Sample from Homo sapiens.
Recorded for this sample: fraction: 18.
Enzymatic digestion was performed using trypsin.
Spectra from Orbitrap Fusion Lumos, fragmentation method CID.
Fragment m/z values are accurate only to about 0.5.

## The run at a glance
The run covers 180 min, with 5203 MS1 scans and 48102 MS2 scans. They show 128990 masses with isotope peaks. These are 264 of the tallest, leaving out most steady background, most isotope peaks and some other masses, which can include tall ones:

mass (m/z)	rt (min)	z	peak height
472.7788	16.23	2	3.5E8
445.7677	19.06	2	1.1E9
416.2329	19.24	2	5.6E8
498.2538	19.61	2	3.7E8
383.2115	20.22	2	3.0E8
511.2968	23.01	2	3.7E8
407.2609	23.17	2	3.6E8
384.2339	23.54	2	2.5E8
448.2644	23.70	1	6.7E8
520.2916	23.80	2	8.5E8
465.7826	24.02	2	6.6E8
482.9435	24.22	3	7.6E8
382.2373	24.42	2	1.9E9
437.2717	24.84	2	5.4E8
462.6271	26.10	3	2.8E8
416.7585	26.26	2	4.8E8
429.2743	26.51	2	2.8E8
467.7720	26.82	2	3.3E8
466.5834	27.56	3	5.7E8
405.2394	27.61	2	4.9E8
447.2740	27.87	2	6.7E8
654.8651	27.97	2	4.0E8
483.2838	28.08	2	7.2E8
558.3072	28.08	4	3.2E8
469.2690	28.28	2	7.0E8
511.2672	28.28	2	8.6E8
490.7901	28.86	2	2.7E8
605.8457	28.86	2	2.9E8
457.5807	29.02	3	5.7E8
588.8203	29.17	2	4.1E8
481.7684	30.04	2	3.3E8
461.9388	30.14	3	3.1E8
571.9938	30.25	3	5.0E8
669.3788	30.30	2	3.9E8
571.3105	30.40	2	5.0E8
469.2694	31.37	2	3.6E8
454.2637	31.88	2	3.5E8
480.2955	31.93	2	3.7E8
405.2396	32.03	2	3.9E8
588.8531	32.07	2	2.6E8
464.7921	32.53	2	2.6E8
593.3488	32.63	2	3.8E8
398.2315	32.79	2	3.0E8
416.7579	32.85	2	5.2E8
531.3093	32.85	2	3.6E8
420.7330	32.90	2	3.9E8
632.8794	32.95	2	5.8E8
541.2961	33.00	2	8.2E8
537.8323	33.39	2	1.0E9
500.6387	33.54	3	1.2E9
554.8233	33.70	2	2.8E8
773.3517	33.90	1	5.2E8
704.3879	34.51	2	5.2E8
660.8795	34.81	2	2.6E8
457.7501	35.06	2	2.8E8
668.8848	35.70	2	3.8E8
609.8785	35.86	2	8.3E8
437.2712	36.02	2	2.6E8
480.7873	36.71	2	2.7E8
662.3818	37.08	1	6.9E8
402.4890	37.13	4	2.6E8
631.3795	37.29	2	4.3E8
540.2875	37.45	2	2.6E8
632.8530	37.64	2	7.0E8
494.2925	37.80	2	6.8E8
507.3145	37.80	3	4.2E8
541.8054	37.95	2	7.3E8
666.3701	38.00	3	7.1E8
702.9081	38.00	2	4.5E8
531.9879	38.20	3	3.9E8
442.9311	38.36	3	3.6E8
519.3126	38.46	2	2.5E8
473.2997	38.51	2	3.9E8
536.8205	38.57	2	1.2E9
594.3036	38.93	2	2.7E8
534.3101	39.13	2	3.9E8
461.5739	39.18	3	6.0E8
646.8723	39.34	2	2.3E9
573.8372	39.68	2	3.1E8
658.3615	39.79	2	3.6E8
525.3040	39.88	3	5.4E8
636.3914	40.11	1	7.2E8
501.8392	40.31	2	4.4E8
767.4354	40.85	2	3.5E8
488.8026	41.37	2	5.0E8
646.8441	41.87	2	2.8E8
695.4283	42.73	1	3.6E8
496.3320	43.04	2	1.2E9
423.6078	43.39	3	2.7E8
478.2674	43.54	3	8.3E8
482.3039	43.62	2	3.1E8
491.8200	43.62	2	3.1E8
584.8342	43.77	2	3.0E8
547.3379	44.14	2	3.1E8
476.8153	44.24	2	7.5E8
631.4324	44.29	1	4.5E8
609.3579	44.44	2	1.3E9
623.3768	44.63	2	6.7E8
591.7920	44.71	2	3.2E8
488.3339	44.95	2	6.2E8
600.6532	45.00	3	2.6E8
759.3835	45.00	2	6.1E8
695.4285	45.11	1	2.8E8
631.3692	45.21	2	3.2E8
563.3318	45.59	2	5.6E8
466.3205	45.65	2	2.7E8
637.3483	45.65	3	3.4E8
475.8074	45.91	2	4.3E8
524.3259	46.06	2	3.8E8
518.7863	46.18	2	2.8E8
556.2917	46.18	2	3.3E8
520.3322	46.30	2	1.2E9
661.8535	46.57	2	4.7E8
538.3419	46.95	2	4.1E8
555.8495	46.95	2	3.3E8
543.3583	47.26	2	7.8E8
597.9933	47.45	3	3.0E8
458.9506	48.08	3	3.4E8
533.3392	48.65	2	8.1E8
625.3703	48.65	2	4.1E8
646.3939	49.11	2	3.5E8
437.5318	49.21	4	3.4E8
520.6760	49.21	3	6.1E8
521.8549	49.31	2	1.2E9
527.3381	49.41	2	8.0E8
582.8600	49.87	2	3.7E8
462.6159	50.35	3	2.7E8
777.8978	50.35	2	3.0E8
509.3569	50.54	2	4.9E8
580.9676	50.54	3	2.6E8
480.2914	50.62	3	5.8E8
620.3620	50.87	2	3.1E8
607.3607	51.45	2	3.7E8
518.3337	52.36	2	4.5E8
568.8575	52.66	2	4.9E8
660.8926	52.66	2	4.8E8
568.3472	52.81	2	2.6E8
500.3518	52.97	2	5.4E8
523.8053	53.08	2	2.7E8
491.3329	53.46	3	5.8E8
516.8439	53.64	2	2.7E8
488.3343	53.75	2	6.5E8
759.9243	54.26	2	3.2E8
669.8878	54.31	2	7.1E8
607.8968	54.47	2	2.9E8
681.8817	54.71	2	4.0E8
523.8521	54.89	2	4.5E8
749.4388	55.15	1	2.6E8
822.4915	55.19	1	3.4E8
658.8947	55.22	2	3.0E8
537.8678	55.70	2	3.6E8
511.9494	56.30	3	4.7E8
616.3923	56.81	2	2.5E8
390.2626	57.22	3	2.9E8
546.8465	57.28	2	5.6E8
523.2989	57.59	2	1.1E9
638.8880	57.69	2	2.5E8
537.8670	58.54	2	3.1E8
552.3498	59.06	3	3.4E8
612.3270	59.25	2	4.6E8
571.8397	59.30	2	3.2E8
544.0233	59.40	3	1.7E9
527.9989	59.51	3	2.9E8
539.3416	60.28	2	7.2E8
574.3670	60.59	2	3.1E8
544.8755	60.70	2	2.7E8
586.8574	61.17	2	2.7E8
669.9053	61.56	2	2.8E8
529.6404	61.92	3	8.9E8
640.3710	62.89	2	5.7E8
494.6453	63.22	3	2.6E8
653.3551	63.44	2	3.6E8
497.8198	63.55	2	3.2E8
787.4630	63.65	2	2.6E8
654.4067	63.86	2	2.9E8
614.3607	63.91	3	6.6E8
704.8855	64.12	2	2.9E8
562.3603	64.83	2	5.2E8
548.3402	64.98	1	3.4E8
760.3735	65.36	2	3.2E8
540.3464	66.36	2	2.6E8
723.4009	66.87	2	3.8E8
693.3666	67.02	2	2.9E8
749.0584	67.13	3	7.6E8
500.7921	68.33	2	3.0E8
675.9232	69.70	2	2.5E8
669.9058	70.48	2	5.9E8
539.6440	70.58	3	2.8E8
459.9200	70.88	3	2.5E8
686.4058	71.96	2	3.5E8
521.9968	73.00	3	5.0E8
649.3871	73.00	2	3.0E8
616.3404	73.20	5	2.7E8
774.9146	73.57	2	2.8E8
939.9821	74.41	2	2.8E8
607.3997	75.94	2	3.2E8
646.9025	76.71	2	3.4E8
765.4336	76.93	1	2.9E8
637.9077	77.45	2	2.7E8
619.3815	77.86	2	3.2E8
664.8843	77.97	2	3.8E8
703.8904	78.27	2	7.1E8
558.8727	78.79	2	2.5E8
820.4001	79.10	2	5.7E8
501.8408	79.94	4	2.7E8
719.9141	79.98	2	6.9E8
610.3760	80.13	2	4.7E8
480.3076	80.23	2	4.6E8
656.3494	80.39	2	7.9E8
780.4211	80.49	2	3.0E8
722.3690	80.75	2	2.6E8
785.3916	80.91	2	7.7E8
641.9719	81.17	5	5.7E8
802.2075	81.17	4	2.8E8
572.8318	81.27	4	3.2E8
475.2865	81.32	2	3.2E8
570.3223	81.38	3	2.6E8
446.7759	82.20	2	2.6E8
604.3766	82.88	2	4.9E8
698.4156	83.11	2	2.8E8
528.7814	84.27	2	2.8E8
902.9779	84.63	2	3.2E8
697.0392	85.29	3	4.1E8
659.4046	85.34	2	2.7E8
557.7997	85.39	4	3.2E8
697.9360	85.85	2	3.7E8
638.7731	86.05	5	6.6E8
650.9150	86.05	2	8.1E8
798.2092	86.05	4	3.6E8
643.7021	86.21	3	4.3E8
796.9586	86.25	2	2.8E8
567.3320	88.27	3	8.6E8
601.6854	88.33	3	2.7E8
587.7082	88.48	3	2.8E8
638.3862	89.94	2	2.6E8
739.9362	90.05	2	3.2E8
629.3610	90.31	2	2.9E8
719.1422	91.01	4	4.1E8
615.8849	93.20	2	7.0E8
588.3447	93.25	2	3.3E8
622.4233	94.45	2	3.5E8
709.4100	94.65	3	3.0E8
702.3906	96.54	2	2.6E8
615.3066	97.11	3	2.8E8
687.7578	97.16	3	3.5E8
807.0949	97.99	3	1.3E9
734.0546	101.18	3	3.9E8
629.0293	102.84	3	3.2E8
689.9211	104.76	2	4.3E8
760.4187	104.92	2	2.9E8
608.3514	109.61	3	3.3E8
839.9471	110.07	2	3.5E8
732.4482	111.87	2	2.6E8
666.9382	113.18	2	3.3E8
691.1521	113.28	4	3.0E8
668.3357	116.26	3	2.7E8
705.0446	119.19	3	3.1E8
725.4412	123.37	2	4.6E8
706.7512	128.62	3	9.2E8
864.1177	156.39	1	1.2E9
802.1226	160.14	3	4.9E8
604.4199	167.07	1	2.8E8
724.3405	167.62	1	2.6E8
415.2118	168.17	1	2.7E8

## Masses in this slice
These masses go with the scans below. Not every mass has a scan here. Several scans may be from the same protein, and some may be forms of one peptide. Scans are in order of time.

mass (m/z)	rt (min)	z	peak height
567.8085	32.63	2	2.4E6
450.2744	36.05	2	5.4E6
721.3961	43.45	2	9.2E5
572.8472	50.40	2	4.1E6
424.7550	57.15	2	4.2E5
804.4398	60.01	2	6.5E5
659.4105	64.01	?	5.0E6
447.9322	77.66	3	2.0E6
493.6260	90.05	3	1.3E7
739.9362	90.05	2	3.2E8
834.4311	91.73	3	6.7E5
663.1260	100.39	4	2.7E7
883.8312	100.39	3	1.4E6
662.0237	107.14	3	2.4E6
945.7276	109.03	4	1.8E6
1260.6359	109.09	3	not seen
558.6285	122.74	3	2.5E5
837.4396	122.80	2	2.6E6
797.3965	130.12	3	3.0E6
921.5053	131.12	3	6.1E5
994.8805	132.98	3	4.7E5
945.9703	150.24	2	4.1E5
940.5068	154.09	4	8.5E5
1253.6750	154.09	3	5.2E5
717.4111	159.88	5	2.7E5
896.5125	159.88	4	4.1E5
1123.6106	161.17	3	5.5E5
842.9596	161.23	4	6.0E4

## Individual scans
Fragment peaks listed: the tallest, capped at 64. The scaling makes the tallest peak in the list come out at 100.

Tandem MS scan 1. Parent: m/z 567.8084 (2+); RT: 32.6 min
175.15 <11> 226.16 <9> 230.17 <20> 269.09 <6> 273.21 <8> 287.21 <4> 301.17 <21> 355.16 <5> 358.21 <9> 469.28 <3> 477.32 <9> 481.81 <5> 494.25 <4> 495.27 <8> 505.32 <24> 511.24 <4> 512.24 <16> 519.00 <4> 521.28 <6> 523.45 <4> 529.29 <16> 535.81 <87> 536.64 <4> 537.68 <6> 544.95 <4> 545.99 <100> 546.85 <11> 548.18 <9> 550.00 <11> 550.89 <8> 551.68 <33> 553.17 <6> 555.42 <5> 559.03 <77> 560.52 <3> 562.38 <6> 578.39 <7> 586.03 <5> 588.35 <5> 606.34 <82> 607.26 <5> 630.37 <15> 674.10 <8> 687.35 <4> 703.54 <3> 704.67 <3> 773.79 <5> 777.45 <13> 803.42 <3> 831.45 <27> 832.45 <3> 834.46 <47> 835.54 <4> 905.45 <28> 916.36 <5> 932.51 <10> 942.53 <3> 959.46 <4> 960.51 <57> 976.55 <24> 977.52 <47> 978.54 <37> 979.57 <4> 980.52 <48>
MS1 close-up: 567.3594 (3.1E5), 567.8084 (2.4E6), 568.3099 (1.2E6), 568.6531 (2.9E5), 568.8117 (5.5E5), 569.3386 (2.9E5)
Candidate: [TMT6plex]-AGFTPQER
Assignment confidence: 99%
Source protein: DNA repair nuclease/redox regulator APEX1 (APEX1, P27695)
Peaks accounted for: 606.34 (b4), 559.03 (parent-H2O^2+), 960.51 (b7), 834.46 (y7), 831.45 (b6), 505.32 (b3), 301.17 (b1), 529.29 (y4), 512.24 (y4-NH3), 630.37 (y5), 777.45 (y6), 175.15 (y1), 932.51 (a7), 477.32 (a3), 358.21 (b2), 273.21 (a1), 578.39 (a4), 607.26 (b4 M+1), 588.35 (b4-H2O), 511.24 (y4-H2O), 835.54 (y7 M+1), 287.21 (y2-NH3), 832.45 (b6 M+1), 703.54 (b5), 942.53 (b7-H2O)

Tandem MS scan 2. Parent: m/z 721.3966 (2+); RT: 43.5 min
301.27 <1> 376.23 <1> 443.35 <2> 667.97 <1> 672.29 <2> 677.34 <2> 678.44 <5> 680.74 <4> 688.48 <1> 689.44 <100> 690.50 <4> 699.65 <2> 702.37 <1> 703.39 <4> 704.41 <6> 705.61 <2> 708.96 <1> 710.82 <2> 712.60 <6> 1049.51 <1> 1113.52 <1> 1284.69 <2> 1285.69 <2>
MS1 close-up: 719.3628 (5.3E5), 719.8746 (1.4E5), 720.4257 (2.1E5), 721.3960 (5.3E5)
Candidate: [TMT6plex]-VNSFQNM[Oxidation]K[TMT6plex]
Assignment confidence: 90%
Source protein: YLP motif-containing protein 1 (YLPM1, P49750)
Peaks accounted for: 712.60 (parent-H2O^2+), 677.34 (b4), 376.23 (y1)

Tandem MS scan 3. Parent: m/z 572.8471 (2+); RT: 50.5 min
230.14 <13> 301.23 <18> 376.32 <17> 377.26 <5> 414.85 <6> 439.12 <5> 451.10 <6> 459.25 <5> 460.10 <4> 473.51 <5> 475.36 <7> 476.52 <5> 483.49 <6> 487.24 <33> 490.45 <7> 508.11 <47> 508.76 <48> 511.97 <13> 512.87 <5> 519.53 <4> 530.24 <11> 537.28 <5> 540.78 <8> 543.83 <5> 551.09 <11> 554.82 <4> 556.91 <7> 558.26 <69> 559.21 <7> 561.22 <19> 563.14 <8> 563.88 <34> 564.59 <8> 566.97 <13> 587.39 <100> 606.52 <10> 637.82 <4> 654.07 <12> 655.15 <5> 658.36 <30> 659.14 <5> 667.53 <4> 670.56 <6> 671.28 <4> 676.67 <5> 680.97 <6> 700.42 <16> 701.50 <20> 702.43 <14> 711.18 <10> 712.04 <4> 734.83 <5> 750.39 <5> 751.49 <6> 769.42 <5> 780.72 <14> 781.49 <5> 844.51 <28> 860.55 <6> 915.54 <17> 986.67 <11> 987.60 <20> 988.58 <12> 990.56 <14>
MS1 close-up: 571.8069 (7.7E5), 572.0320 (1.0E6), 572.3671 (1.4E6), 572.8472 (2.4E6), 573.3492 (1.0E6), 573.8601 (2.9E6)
Candidate: [TMT6plex]-AWAPGGK[TMT6plex]
Assignment confidence: 99%
Source protein: Microtubule-associated serine/threonine-protein kinase 4 (MAST4, O15021)
Peaks accounted for: 587.39 (y4), 558.26 (b3), 563.88 (parent-H2O^2+), 487.24 (b2), 658.36 (y5), 844.51 (y6), 301.23 (b1), 376.32 (y1), 530.24 (a3), 559.21 (b3 M+1), 490.45 (y3), 751.49 (b6-H2O), 769.42 (b6), 459.25 (a2), 377.26 (y1 M+1)

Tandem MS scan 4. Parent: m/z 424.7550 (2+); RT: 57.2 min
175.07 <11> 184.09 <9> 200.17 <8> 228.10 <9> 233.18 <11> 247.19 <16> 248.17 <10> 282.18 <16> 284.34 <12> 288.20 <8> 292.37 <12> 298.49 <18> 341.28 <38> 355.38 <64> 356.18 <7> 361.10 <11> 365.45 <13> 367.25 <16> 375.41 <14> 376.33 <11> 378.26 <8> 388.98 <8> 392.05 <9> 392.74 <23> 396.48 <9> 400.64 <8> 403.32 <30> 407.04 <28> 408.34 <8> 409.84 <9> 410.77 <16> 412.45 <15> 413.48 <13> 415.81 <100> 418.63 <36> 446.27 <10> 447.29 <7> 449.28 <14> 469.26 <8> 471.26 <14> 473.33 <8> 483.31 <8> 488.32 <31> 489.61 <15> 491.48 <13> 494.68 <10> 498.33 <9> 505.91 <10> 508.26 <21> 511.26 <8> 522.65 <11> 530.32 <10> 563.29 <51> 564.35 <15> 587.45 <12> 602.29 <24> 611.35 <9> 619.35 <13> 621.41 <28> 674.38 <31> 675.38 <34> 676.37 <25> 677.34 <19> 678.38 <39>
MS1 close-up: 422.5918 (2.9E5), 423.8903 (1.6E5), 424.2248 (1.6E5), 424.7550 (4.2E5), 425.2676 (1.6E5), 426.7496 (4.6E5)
Candidate: no reliable match

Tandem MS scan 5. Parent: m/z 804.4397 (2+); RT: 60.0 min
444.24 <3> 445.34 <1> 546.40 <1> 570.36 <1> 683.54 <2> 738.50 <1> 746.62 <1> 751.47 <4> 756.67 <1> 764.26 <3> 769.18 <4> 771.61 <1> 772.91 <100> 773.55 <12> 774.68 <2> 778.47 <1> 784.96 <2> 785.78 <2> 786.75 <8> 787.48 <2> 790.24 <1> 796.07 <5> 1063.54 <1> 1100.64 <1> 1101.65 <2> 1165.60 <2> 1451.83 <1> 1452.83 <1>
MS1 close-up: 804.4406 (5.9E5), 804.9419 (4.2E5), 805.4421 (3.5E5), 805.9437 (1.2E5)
Candidate: [TMT6plex]-VDM[Oxidation]VNEEIGK[TMT6plex]
Assignment confidence: 60%
Source protein: Elongation factor-like GTPase 1 (EFL1, Q7Z2Z2), if the peptide is right
Peaks accounted for: 444.24 (b2), 546.40 (y3)

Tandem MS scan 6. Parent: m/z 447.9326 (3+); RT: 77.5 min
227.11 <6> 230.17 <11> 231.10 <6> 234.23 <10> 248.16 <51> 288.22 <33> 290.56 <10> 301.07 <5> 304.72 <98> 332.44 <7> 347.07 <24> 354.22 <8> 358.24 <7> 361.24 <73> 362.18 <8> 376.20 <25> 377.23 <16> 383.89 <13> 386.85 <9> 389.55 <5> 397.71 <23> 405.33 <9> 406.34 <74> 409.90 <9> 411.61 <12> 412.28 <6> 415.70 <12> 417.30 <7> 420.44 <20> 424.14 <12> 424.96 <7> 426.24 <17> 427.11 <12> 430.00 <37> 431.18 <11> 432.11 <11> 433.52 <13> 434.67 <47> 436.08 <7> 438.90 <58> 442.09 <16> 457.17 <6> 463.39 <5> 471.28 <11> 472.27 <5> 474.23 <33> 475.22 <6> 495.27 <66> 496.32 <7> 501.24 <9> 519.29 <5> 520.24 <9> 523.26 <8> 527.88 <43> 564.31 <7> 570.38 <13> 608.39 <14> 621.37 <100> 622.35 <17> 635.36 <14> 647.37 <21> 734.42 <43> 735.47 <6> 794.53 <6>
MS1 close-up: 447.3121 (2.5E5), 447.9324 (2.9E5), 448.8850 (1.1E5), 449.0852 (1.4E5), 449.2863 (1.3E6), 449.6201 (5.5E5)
Candidate: [TMT6plex]-AGHLLFGELR
Assignment confidence: 99%
Source protein: Contactin-associated protein-like 3 (CNTNAP3, Q9BZ76)
Peaks accounted for: 621.37 (y5), 304.72 (b4^2+), 361.24 (b5^2+), 495.27 (b3), 248.16 (b3^2+), 434.67 (b6^2+), 527.88 (b8^2+), 734.42 (y6), 288.22 (y2), 474.23 (y4), 622.35 (y5 M+1), 442.09 (parent-H2O^3+), 608.39 (b4), 358.24 (b2), 417.30 (y3), 496.32 (b3 M+1), 475.22 (y4 M+1), 735.47 (y6 M+1), 301.07 (b1), 463.39 (b7^2+)

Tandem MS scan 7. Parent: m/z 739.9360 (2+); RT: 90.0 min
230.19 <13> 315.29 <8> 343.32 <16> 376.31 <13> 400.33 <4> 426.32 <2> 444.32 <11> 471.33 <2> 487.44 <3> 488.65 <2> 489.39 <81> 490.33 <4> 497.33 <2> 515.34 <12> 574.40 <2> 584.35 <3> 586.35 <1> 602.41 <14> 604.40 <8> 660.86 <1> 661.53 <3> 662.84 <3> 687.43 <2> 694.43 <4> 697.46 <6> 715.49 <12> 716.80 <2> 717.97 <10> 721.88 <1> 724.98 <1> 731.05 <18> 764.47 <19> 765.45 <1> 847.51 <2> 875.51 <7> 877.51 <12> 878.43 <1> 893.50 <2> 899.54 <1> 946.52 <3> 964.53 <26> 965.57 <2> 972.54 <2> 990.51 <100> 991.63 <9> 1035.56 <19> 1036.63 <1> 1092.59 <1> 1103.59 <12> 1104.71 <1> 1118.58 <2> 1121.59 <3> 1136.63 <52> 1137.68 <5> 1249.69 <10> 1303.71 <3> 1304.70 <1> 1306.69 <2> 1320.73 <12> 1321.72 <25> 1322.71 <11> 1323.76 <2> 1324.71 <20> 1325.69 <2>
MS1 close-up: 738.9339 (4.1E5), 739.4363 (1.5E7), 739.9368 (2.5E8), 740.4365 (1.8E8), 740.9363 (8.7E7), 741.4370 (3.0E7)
Candidate: [TMT6plex]-ITASLC[Carbamidomethyl]DLK[TMT6plex]
Assignment confidence: 99%
Source protein: Hydroxymethylglutaryl-CoA synthase, cytoplasmic (HMGCS1, Q01581)
Peaks accounted for: 990.51 (b7), 489.39 (y2), 1136.63 (y8), 964.53 (y6), 764.47 (y4), 1035.56 (y7), 731.05 (parent-H2O^2+), 343.32 (b1), 602.41 (b4), 376.31 (y1), 877.51 (y5), 515.34 (b3), 1103.59 (b8), 715.49 (b5), 444.32 (b2), 991.63 (b7 M+1), 315.29 (a1), 604.40 (y3), 875.51 (b6), 697.46 (b5-H2O), 1137.68 (y8 M+1), 490.33 (y2 M+1), 584.35 (b4-H2O), 946.52 (y6-H2O), 487.44 (a3), 471.33 (y2-H2O), 497.33 (b3-H2O), 1118.58 (y8-H2O), 687.43 (a5), 972.54 (b7-H2O), 965.57 (y6 M+1), 426.32 (b2-H2O), 1036.63 (y7 M+1), 1104.71 (b8 M+1), 878.43 (y5 M+1), 765.45 (y4 M+1)

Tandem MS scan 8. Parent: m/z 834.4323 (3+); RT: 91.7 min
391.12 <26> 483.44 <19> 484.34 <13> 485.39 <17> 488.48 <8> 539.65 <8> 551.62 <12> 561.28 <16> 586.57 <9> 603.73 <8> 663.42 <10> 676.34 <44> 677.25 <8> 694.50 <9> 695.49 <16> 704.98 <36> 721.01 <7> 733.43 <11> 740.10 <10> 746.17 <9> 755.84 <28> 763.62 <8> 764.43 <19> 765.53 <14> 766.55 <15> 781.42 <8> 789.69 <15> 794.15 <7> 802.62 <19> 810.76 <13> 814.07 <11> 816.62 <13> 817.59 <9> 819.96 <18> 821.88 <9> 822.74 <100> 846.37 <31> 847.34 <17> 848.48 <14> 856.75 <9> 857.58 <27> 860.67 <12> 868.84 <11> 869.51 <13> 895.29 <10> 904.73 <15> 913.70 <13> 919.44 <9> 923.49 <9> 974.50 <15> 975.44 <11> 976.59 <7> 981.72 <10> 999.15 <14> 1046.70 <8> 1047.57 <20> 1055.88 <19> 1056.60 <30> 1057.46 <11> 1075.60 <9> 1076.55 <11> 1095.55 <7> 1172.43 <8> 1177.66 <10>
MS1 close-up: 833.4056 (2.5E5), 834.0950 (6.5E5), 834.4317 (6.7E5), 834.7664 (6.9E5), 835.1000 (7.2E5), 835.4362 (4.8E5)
Candidate: no peptide assigned

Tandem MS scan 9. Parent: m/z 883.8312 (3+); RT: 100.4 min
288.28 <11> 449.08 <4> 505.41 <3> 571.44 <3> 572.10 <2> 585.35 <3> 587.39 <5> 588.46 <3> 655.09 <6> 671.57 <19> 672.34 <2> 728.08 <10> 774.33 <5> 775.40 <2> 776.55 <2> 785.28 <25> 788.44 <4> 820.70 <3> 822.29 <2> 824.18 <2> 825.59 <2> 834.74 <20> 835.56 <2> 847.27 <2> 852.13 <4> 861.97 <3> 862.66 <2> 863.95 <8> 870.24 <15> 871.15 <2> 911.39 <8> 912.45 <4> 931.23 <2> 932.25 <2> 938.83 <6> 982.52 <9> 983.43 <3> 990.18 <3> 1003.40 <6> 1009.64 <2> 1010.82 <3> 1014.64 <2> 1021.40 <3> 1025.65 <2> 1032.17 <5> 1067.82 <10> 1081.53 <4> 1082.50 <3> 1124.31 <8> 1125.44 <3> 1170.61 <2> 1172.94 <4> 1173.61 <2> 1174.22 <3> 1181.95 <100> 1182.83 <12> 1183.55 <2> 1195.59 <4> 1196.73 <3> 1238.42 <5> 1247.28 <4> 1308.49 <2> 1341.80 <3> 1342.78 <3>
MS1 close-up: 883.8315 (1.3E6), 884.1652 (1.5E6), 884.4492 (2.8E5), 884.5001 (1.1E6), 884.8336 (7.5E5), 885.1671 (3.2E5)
Candidate: [TMT6plex]-K[TMT6plex]PLVLC[Carbamidomethyl]GDLNVAHEEIDLR
Assignment confidence: 99%
Source protein: DNA repair nuclease/redox regulator APEX1 (APEX1, P27695)
Peaks accounted for: 1181.95 (b17^2+), 785.28 (b10^2+), 834.74 (b11^2+), 671.57 (b8^2+), 870.24 (b12^2+), 288.28 (y2), 728.08 (b9^2+), 1067.82 (b15^2+), 982.52 (y8), 1124.31 (b16^2+), 911.39 (y7), 774.33 (y6), 1032.17 (y18^2+), 587.39 (b1), 1195.59 (y10), 1081.53 (y9), 912.45 (y7 M+1), 505.41 (b5^2+), 1341.80 (b8), 1196.73 (y10 M+1), 1082.50 (y9 M+1), 1342.78 (b8 M+1), 1009.64 (b5), 775.40 (y6 M+1)

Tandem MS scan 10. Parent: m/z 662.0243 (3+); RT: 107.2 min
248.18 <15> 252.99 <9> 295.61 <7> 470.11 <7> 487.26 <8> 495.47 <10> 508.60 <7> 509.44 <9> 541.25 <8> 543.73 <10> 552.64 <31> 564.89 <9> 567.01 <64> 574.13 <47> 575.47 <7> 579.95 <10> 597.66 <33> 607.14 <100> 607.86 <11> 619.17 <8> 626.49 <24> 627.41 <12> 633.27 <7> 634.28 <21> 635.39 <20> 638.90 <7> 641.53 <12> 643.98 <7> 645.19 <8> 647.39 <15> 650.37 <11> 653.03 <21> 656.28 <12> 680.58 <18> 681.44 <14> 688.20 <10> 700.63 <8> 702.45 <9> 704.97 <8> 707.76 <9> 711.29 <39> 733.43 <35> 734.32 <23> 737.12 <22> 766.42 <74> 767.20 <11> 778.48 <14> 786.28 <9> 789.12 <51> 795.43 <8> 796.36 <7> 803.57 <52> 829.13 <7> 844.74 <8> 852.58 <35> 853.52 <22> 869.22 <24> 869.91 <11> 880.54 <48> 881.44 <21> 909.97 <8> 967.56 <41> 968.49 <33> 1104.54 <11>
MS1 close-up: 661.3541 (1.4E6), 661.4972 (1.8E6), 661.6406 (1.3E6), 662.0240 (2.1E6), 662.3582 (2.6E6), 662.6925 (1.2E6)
Candidate: no reliable match

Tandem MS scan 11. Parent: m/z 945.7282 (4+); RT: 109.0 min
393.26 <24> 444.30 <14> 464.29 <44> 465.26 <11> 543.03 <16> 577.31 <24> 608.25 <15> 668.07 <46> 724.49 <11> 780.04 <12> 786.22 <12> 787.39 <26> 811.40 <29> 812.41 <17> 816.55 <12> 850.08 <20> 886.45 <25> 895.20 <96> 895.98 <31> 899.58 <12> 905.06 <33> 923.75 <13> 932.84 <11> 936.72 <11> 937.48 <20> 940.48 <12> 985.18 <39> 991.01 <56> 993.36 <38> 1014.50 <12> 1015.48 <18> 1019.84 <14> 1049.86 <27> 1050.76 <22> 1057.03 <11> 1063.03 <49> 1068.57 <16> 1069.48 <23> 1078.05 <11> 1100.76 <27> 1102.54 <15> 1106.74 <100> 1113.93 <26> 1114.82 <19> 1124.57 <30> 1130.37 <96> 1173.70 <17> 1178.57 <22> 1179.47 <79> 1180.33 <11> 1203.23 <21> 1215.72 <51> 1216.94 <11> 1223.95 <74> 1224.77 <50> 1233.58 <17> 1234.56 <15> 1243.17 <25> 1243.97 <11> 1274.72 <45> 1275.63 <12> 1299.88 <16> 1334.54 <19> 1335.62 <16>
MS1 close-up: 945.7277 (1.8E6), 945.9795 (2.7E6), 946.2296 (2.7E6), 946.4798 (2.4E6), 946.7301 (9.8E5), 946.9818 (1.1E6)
Candidate: [TMT6plex]-GDEQQVESMTPK[TMT6plex]PVLQEENNQESFIAFAR
Assignment confidence: 99%
Source protein: Elongation factor-like GTPase 1 (EFL1, Q7Z2Z2)
Peaks accounted for: 895.20 (b12^2+), 1223.95 (y19^2+), 464.29 (y4), 993.36 (b14^2+), 811.40 (y7), 1049.86 (b15^2+), 1113.93 (b16^2+), 787.39 (b5), 886.45 (b6), 393.26 (y3), 577.31 (y5), 850.08 (y20^3+), 1334.54 (b10), 1015.48 (b7), 1233.58 (b9), 812.41 (y7 M+1), 1299.88 (b19^2+), 1335.62 (b10 M+1), 1068.57 (y9), 1102.54 (b8), 1234.56 (b9 M+1), 940.48 (y8), 465.26 (y4 M+1), 724.49 (y6)

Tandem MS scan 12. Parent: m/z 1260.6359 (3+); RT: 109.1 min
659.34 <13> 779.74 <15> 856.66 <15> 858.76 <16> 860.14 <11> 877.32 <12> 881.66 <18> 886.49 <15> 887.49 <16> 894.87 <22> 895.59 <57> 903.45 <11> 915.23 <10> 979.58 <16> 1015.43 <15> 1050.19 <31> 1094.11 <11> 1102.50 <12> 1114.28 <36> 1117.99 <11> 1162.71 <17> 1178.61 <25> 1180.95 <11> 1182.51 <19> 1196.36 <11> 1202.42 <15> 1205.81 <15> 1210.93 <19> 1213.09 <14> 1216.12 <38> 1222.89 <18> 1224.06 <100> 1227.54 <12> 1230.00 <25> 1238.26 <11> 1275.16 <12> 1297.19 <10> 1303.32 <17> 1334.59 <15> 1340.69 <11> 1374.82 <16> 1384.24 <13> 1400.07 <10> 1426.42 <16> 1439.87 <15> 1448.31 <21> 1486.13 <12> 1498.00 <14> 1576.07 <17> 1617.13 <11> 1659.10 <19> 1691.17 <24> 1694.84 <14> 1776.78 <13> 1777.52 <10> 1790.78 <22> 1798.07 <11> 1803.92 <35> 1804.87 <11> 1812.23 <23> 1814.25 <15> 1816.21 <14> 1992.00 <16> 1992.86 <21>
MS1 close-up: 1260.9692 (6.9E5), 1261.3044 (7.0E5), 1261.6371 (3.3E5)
Same neutral mass as scan 11, at another charge and at about the same time. Shared peaks include that scan's b6, b7, b8, b10, b12^2+ and y19^2+.
Candidate: [TMT6plex]-GDEQQVESMTPK[TMT6plex]PVLQEENNQESFIAFAR
Assignment confidence: 90%
Source protein: Elongation factor-like GTPase 1 (EFL1, Q7Z2Z2)
Peaks accounted for: 1224.06 (y19^2+), 1178.61 (b17^2+), 894.87 (b12^2+), 1992.86 (y17 M+1), 1182.51 (y10), 1659.10 (b25^2+), 1992.00 (y17), 1015.43 (b7), 886.49 (b6), 1334.59 (b10), 659.34 (b4), 1102.50 (b8)

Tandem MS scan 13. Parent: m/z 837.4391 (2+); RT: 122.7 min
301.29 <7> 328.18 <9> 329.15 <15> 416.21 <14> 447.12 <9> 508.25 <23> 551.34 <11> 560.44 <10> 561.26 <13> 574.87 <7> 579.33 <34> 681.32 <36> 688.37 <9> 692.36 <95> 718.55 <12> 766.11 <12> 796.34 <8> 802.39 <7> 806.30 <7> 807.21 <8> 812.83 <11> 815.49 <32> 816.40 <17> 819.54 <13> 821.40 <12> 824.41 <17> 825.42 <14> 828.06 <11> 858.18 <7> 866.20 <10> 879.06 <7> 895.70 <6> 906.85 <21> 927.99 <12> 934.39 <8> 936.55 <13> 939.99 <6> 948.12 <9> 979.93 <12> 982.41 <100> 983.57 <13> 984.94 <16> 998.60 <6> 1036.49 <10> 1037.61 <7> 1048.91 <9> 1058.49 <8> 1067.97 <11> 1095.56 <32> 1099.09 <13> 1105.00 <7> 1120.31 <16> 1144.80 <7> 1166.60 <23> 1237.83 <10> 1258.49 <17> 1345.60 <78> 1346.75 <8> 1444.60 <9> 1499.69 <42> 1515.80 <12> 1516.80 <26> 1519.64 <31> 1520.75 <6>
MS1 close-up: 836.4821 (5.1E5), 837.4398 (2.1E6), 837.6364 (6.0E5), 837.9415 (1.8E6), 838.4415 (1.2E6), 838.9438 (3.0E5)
Candidate: [TMT6plex]-VSYLPFTEAFDR
Assignment confidence: 99%
Source protein: Selenoprotein N (SELENON, Q9NZV5)
Peaks accounted for: 982.41 (y8), 692.36 (b4), 1345.60 (y11), 1499.69 (b11), 579.33 (b3), 1095.56 (y9), 1166.60 (b8), 508.25 (y4), 1258.49 (y10), 329.15 (b1), 416.21 (b2), 983.57 (y8 M+1), 561.26 (b3-H2O), 936.55 (b6), 551.34 (a3), 1346.75 (y11 M+1), 301.29 (a1)

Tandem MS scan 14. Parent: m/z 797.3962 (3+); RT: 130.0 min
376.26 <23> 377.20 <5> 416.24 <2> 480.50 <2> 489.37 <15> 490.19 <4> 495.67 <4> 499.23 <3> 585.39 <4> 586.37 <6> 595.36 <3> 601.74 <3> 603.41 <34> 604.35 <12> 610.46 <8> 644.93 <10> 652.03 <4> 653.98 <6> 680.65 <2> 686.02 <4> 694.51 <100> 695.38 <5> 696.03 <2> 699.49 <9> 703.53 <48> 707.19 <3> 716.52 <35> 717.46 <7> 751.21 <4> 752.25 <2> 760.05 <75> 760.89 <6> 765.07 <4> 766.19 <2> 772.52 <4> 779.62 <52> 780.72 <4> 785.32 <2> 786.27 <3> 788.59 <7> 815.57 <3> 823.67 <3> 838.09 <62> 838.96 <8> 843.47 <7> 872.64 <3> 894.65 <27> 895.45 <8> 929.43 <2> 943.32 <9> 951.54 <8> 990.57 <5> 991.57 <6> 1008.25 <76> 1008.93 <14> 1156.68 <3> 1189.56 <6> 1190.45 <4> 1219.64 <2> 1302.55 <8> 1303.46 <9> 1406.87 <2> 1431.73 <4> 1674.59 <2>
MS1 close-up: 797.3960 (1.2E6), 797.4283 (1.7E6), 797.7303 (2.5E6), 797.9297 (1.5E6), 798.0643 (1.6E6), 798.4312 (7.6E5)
Candidate: not identified

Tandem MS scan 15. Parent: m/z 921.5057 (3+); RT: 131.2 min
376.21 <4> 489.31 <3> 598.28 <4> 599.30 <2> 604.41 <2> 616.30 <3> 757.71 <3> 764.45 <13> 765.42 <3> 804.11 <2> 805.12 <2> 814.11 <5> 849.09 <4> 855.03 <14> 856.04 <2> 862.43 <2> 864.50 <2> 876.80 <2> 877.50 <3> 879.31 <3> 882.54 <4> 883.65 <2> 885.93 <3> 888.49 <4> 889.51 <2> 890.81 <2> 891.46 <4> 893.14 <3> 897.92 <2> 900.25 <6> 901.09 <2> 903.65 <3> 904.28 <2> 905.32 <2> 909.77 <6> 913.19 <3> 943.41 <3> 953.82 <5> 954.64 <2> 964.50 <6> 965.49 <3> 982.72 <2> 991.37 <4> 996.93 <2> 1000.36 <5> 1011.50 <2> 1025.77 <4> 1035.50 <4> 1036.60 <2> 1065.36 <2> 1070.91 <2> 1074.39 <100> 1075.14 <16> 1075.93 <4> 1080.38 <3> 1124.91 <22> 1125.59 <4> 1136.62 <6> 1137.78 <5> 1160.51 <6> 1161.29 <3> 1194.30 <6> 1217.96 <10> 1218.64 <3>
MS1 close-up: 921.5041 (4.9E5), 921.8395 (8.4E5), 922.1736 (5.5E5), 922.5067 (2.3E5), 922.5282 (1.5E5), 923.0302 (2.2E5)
Relative to scan 7, this peptide measures about 1283.64 Da heavier. Shared peaks include scan 7's y1, y2, y3, y4, y5, y6, y7 and y8.
Candidate: VTQDATPGSALDK[TMT6plex]ITASLC[Carbamidomethyl]DLK[TMT6plex]
Assignment confidence: 99%
Source protein: Hydroxymethylglutaryl-CoA synthase, cytoplasmic (HMGCS1, Q01581)
Peaks accounted for: 1074.39 (y16^2+), 1124.91 (y17^2+), 855.03 (y20^3+), 764.45 (y4), 1217.96 (y19^2+), 964.50 (y6), 1136.62 (y8), 1035.50 (y7), 598.28 (b6-H2O), 376.21 (y1), 616.30 (b6), 489.31 (y2), 765.42 (y4 M+1), 965.49 (y6 M+1), 877.50 (y5), 1036.60 (y7 M+1), 864.50 (b15^2+), 604.41 (y3)

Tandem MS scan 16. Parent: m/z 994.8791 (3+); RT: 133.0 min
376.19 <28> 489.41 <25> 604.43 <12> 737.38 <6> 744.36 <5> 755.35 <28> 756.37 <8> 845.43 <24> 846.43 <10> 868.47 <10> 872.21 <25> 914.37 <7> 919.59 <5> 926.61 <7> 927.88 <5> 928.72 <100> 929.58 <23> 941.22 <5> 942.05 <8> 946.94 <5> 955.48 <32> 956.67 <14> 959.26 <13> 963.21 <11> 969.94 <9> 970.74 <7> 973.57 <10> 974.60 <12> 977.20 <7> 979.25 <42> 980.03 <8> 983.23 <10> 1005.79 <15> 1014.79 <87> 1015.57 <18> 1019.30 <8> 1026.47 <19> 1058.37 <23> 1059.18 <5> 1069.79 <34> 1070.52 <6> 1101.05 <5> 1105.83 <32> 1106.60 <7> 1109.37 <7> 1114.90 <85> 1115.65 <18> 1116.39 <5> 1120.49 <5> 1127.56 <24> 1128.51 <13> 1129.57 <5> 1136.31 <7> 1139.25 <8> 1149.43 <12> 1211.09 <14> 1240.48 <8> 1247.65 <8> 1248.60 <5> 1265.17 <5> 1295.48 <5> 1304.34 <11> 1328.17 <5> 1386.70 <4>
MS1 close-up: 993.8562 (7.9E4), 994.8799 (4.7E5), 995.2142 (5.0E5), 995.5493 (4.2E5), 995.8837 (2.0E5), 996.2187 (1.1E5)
Compared with scan 15, the neutral mass is about 220.12 Da heavier. Shared peaks include scan 15's y1, y2 and y3. Moved by the same mass, divided by the ion's charge: scan 15's y19^2+ to 1328.17 (y21^2+ here).
Candidate: [TMT6plex]-VTQDATPGSALDK[TMT6plex]ITASLC[Trioxidation]DLK[TMT6plex]
Assignment confidence: 90%
Source protein: Hydroxymethylglutaryl-CoA synthase, cytoplasmic (HMGCS1, Q01581)
Peaks accounted for: 928.72 (b14^2+), 1014.79 (b16^2+), 1114.90 (b18^2+), 979.25 (b15^2+), 1069.79 (y16^2+), 955.48 (y6), 1105.83 (b18-H2O^2+), 376.19 (y1), 755.35 (y4), 489.41 (y2), 872.21 (b13^2+), 845.43 (b6), 1127.56 (y8), 1058.37 (b17^2+), 1026.47 (y7), 1005.79 (b16-H2O^2+), 956.67 (y6 M+1), 1128.51 (y8 M+1), 604.43 (y3), 1304.34 (b21^2+), 868.47 (y5), 846.43 (b6 M+1), 969.94 (b15-H2O^2+), 756.37 (y4 M+1), 1247.65 (b20^2+), 737.38 (y4-H2O), 919.59 (b14-H2O^2+), 1328.17 (y21^2+), 744.36 (b5)

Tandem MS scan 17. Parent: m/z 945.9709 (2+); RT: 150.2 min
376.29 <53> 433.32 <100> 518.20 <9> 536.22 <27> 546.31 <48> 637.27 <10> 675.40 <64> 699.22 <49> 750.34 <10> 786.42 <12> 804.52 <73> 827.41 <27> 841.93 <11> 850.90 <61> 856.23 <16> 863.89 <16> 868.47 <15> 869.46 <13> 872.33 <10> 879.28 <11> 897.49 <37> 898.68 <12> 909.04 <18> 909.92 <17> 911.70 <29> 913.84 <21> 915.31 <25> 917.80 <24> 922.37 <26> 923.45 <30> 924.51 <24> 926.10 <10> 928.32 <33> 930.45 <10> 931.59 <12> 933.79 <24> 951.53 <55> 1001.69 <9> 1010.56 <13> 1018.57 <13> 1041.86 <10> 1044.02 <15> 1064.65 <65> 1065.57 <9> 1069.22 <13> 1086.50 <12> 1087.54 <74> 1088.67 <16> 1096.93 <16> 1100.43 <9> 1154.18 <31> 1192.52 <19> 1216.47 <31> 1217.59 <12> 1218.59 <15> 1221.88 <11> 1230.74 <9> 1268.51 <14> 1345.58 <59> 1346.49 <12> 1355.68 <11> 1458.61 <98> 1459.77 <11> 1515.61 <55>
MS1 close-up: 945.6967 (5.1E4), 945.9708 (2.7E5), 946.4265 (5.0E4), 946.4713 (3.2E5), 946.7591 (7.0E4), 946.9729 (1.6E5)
Candidate: unassigned

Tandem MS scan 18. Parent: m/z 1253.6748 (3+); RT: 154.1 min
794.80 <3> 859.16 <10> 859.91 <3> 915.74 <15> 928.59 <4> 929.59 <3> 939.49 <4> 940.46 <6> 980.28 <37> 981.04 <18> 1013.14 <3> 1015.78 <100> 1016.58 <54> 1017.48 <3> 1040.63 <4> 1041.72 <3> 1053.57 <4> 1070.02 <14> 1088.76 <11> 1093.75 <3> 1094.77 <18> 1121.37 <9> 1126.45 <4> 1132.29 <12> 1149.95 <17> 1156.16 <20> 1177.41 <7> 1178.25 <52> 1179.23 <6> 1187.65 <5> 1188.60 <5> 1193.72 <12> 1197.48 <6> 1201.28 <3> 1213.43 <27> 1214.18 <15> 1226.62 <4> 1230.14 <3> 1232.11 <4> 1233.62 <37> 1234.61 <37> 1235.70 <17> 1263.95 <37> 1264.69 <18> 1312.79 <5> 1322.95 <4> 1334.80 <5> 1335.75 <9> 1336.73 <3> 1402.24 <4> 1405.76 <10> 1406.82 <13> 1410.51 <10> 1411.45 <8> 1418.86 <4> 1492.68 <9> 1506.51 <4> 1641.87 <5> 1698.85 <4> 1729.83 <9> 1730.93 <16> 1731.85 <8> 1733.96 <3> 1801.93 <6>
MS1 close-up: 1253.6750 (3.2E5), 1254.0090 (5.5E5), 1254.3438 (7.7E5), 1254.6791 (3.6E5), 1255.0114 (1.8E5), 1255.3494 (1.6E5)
Candidate: [TMT6plex]-K[TMT6plex]LLDQC[Carbamidomethyl]ENQELEAPGGIATPPVYGQLLALY
Assignment confidence: 90%
Source protein: COP9 signalosome complex subunit 8 (COPS8, Q99627)
Peaks accounted for: 1015.78 (b13^2+), 1263.95 (b19^2+), 980.28 (b12^2+), 1233.62 (y11), 1213.43 (b18^2+), 915.74 (b11^2+), 1405.76 (y13), 1410.51 (b22^2+), 859.16 (b10^2+), 1121.37 (b16^2+), 1729.83 (y17), 940.46 (y8), 1334.80 (y12), 1698.85 (b10-H2O), 928.59 (b4)

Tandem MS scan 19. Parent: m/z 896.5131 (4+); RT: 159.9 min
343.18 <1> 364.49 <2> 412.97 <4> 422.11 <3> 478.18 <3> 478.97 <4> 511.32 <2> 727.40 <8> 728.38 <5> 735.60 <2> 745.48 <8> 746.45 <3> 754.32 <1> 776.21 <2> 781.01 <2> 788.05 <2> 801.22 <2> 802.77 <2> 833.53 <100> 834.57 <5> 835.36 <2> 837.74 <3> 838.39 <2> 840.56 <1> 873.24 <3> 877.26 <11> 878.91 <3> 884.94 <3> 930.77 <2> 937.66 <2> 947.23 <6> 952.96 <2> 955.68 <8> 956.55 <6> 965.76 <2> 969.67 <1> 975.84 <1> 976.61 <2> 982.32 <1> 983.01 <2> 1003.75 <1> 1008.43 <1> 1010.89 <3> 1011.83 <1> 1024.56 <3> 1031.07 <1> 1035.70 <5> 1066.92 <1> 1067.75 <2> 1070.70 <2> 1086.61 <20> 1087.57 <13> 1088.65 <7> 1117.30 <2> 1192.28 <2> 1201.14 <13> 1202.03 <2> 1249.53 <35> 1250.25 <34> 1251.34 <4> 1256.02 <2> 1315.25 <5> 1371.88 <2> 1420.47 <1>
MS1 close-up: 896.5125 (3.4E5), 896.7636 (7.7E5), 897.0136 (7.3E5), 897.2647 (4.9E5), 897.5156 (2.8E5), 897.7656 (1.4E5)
Candidate: [TMT6plex]-LPAFSPLMPPAVISQMLLLDNPHK[TMT6plex]EPIR
Assignment confidence: 90%
Source protein: ADP-ribosylation factor-binding protein GGA2 (GGA2, Q9UJY4)
Peaks accounted for: 833.53 (y20^3+), 1249.53 (y20^2+), 1086.61 (b8), 1087.57 (b8 M+1), 1201.14 (y19^2+), 877.26 (y21^3+), 955.68 (b7 or b16^2+), 745.48 (b5), 727.40 (b5-H2O), 728.38 (b5-H2O M+1), 837.74 (y12^2+), 746.45 (b5 M+1), 1010.89 (y15^2+), 937.66 (b7-H2O)

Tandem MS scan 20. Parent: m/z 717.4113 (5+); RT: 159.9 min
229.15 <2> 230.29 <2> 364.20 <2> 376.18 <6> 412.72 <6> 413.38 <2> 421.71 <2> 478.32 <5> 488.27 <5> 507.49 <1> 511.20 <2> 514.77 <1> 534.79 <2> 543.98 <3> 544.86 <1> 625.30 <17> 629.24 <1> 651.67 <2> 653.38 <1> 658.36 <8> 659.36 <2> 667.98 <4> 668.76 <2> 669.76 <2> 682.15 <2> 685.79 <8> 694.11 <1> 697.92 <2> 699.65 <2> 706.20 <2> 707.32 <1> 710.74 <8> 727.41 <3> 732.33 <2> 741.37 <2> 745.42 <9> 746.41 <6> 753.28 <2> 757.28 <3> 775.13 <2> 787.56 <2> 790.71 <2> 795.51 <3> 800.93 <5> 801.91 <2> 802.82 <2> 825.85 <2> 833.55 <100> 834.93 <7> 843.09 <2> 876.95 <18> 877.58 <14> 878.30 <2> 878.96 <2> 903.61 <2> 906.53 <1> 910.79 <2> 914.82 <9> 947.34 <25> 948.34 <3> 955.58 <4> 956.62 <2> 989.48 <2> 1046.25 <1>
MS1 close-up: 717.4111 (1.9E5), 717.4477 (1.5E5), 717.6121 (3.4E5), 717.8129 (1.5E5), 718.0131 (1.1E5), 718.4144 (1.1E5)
The same neutral mass as scan 19, at another charge and at about the same time. Shared peaks include scan 19's b5, y20^3+ and y21^3+.
Candidate: [TMT6plex]-LPAFSPLMPPAVISQMLLLDNPHK[TMT6plex]EPIR
Assignment confidence: 90%
Source protein: ADP-ribosylation factor-binding protein GGA2 (GGA2, Q9UJY4)
Peaks accounted for: 833.55 (y20^3+), 947.34 (y23^3+ or b16-NH3^2+), 876.95 (y21^3+), 745.42 (b5), 914.82 (y22^3+), 658.36 (b4), 746.41 (b5 M+1), 800.93 (y19^3+), 727.41 (b5-H2O), 659.36 (b4 M+1)

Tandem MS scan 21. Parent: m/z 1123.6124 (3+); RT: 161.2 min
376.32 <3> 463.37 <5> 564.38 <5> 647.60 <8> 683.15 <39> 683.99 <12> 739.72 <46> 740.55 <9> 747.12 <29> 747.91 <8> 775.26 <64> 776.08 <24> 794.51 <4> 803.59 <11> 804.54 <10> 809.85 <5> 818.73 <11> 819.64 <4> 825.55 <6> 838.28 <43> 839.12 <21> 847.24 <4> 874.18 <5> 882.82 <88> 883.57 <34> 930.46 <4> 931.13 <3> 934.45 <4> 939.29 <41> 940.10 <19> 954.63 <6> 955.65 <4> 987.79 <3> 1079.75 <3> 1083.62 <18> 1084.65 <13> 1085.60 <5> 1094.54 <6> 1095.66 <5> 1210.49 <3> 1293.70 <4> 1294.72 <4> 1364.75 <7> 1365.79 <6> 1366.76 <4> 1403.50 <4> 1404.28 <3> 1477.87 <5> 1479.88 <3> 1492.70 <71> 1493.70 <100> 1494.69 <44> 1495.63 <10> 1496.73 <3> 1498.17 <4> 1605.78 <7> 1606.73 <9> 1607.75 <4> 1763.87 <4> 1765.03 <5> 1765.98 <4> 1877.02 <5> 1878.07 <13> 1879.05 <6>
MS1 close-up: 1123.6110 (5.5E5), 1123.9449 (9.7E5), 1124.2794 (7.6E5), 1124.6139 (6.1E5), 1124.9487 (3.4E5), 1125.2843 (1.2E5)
Candidate: [TMT6plex]-ILQQIEEPLALASGALPDWC[Carbamidomethyl]EQLTSK[TMT6plex]
Assignment confidence: 99%
Source protein: E3 ubiquitin-protein ligase HECTD1 (HECTD1, Q9ULT8)
Peaks accounted for: 882.82 (b15^2+), 1492.70 (y10), 775.26 (b12^2+), 739.72 (b11^2+), 838.28 (b14-H2O^2+), 939.29 (b16^2+), 683.15 (b10^2+), 747.12 (y10^2+), 1083.62 (b7), 1084.65 (b7 M+1), 803.59 (y11^2+), 818.73 (b13^2+), 647.60 (b9^2+), 1364.75 (b10), 1605.78 (y11), 954.63 (b6), 825.55 (b5), 1365.79 (b10 M+1), 1094.54 (y7), 1765.03 (b15 M+1), 1877.02 (b16), 1477.87 (b11), 564.38 (y3), 463.37 (y2), 1763.87 (b15), 1293.70 (b9), 847.24 (b14^2+), 934.45 (y6), 955.65 (b6 M+1), 1403.50 (b23^2+), 987.79 (b17^2+), 376.32 (y1)

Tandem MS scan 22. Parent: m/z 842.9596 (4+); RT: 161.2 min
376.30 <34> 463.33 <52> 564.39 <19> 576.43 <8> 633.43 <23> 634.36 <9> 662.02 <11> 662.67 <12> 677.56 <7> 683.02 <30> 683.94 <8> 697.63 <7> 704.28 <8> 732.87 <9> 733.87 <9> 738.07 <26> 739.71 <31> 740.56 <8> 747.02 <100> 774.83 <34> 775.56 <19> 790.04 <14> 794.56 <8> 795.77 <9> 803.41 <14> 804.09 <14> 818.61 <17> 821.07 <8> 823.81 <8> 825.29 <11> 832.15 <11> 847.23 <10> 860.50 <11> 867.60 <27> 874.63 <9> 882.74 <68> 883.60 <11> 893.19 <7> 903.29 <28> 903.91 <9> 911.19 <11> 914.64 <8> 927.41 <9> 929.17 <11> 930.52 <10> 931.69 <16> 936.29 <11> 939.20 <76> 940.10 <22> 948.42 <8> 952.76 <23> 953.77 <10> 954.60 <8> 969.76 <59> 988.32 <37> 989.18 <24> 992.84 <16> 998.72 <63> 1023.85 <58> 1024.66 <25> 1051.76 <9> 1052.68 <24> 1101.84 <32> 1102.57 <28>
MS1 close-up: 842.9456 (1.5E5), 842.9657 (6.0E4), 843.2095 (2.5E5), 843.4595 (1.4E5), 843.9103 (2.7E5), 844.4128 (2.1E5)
Same neutral mass as scan 21, in a different charge state and at about the same time. Recurring here: scan 21's b13^2+, b14^2+, b15^2+, b16^2+, y1, y2, y3 and y10^2+.
Candidate: [TMT6plex]-ILQQIEEPLALASGALPDWC[Carbamidomethyl]EQLTSK[TMT6plex]
Assignment confidence: 90%
Source protein: E3 ubiquitin-protein ligase HECTD1 (HECTD1, Q9ULT8)
Peaks accounted for: 747.02 (y10^2+), 939.20 (b16^2+), 882.74 (b15^2+), 463.33 (y2), 376.30 (y1), 867.60 (y13^2+), 564.39 (y3), 818.61 (b13^2+), 911.19 (y14^2+), 847.23 (b14^2+), 677.56 (y4)

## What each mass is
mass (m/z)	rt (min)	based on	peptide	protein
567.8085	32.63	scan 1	[TMT6plex]-AGFTPQER	APEX1
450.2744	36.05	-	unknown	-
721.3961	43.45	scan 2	[TMT6plex]-VNSFQNM[Oxidation]K[TMT6plex]	YLPM1
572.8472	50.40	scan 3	[TMT6plex]-AWAPGGK[TMT6plex]	MAST4
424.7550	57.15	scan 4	unknown	-
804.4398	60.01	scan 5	[TMT6plex]-VDM[Oxidation]VNEEIGK[TMT6plex] (uncertain)	EFL1, if the peptide is right
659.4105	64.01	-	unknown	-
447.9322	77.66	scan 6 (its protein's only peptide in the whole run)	[TMT6plex]-AGHLLFGELR	CNTNAP3 (rests on one peptide)
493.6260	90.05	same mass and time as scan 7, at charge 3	[TMT6plex]-ITASLC[Carbamidomethyl]DLK[TMT6plex]	HMGCS1
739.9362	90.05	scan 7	[TMT6plex]-ITASLC[Carbamidomethyl]DLK[TMT6plex]	HMGCS1
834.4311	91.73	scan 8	unknown	-
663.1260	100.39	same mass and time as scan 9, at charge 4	[TMT6plex]-K[TMT6plex]PLVLC[Carbamidomethyl]GDLNVAHEEIDLR	APEX1
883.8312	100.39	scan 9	[TMT6plex]-K[TMT6plex]PLVLC[Carbamidomethyl]GDLNVAHEEIDLR	APEX1
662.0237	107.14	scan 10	unknown	-
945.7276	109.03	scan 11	[TMT6plex]-GDEQQVESMTPK[TMT6plex]PVLQEENNQESFIAFAR	EFL1
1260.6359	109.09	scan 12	[TMT6plex]-GDEQQVESMTPK[TMT6plex]PVLQEENNQESFIAFAR	EFL1
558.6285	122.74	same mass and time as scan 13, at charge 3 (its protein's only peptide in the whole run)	[TMT6plex]-VSYLPFTEAFDR	SELENON (rests on one peptide)
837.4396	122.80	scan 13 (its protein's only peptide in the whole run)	[TMT6plex]-VSYLPFTEAFDR	SELENON (rests on one peptide)
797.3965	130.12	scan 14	unknown	-
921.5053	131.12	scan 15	VTQDATPGSALDK[TMT6plex]ITASLC[Carbamidomethyl]DLK[TMT6plex]	HMGCS1
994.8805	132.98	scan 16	[TMT6plex]-VTQDATPGSALDK[TMT6plex]ITASLC[Trioxidation]DLK[TMT6plex]	HMGCS1
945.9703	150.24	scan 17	unknown	-
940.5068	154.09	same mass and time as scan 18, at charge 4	[TMT6plex]-K[TMT6plex]LLDQC[Carbamidomethyl]ENQELEAPGGIATPPVYGQLLALY	COPS8
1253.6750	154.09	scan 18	[TMT6plex]-K[TMT6plex]LLDQC[Carbamidomethyl]ENQELEAPGGIATPPVYGQLLALY	COPS8
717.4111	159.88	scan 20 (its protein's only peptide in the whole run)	[TMT6plex]-LPAFSPLMPPAVISQMLLLDNPHK[TMT6plex]EPIR	GGA2 (rests on one peptide)
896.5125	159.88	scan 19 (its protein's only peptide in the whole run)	[TMT6plex]-LPAFSPLMPPAVISQMLLLDNPHK[TMT6plex]EPIR	GGA2 (rests on one peptide)
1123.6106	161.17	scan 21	[TMT6plex]-ILQQIEEPLALASGALPDWC[Carbamidomethyl]EQLTSK[TMT6plex]	HECTD1
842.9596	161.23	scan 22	[TMT6plex]-ILQQIEEPLALASGALPDWC[Carbamidomethyl]EQLTSK[TMT6plex]	HECTD1

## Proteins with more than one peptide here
- Scans 1 and 9: 2 peptides of DNA repair nuclease/redox regulator APEX1 (APEX1, P27695). These scans cover residues 203-221 and 230-237 of its 318 residues.
- Scans 7, 15 and 16: 2 peptides of Hydroxymethylglutaryl-CoA synthase, cytoplasmic (HMGCS1, Q01581). These scans cover residues 388-409 of its 520 residues.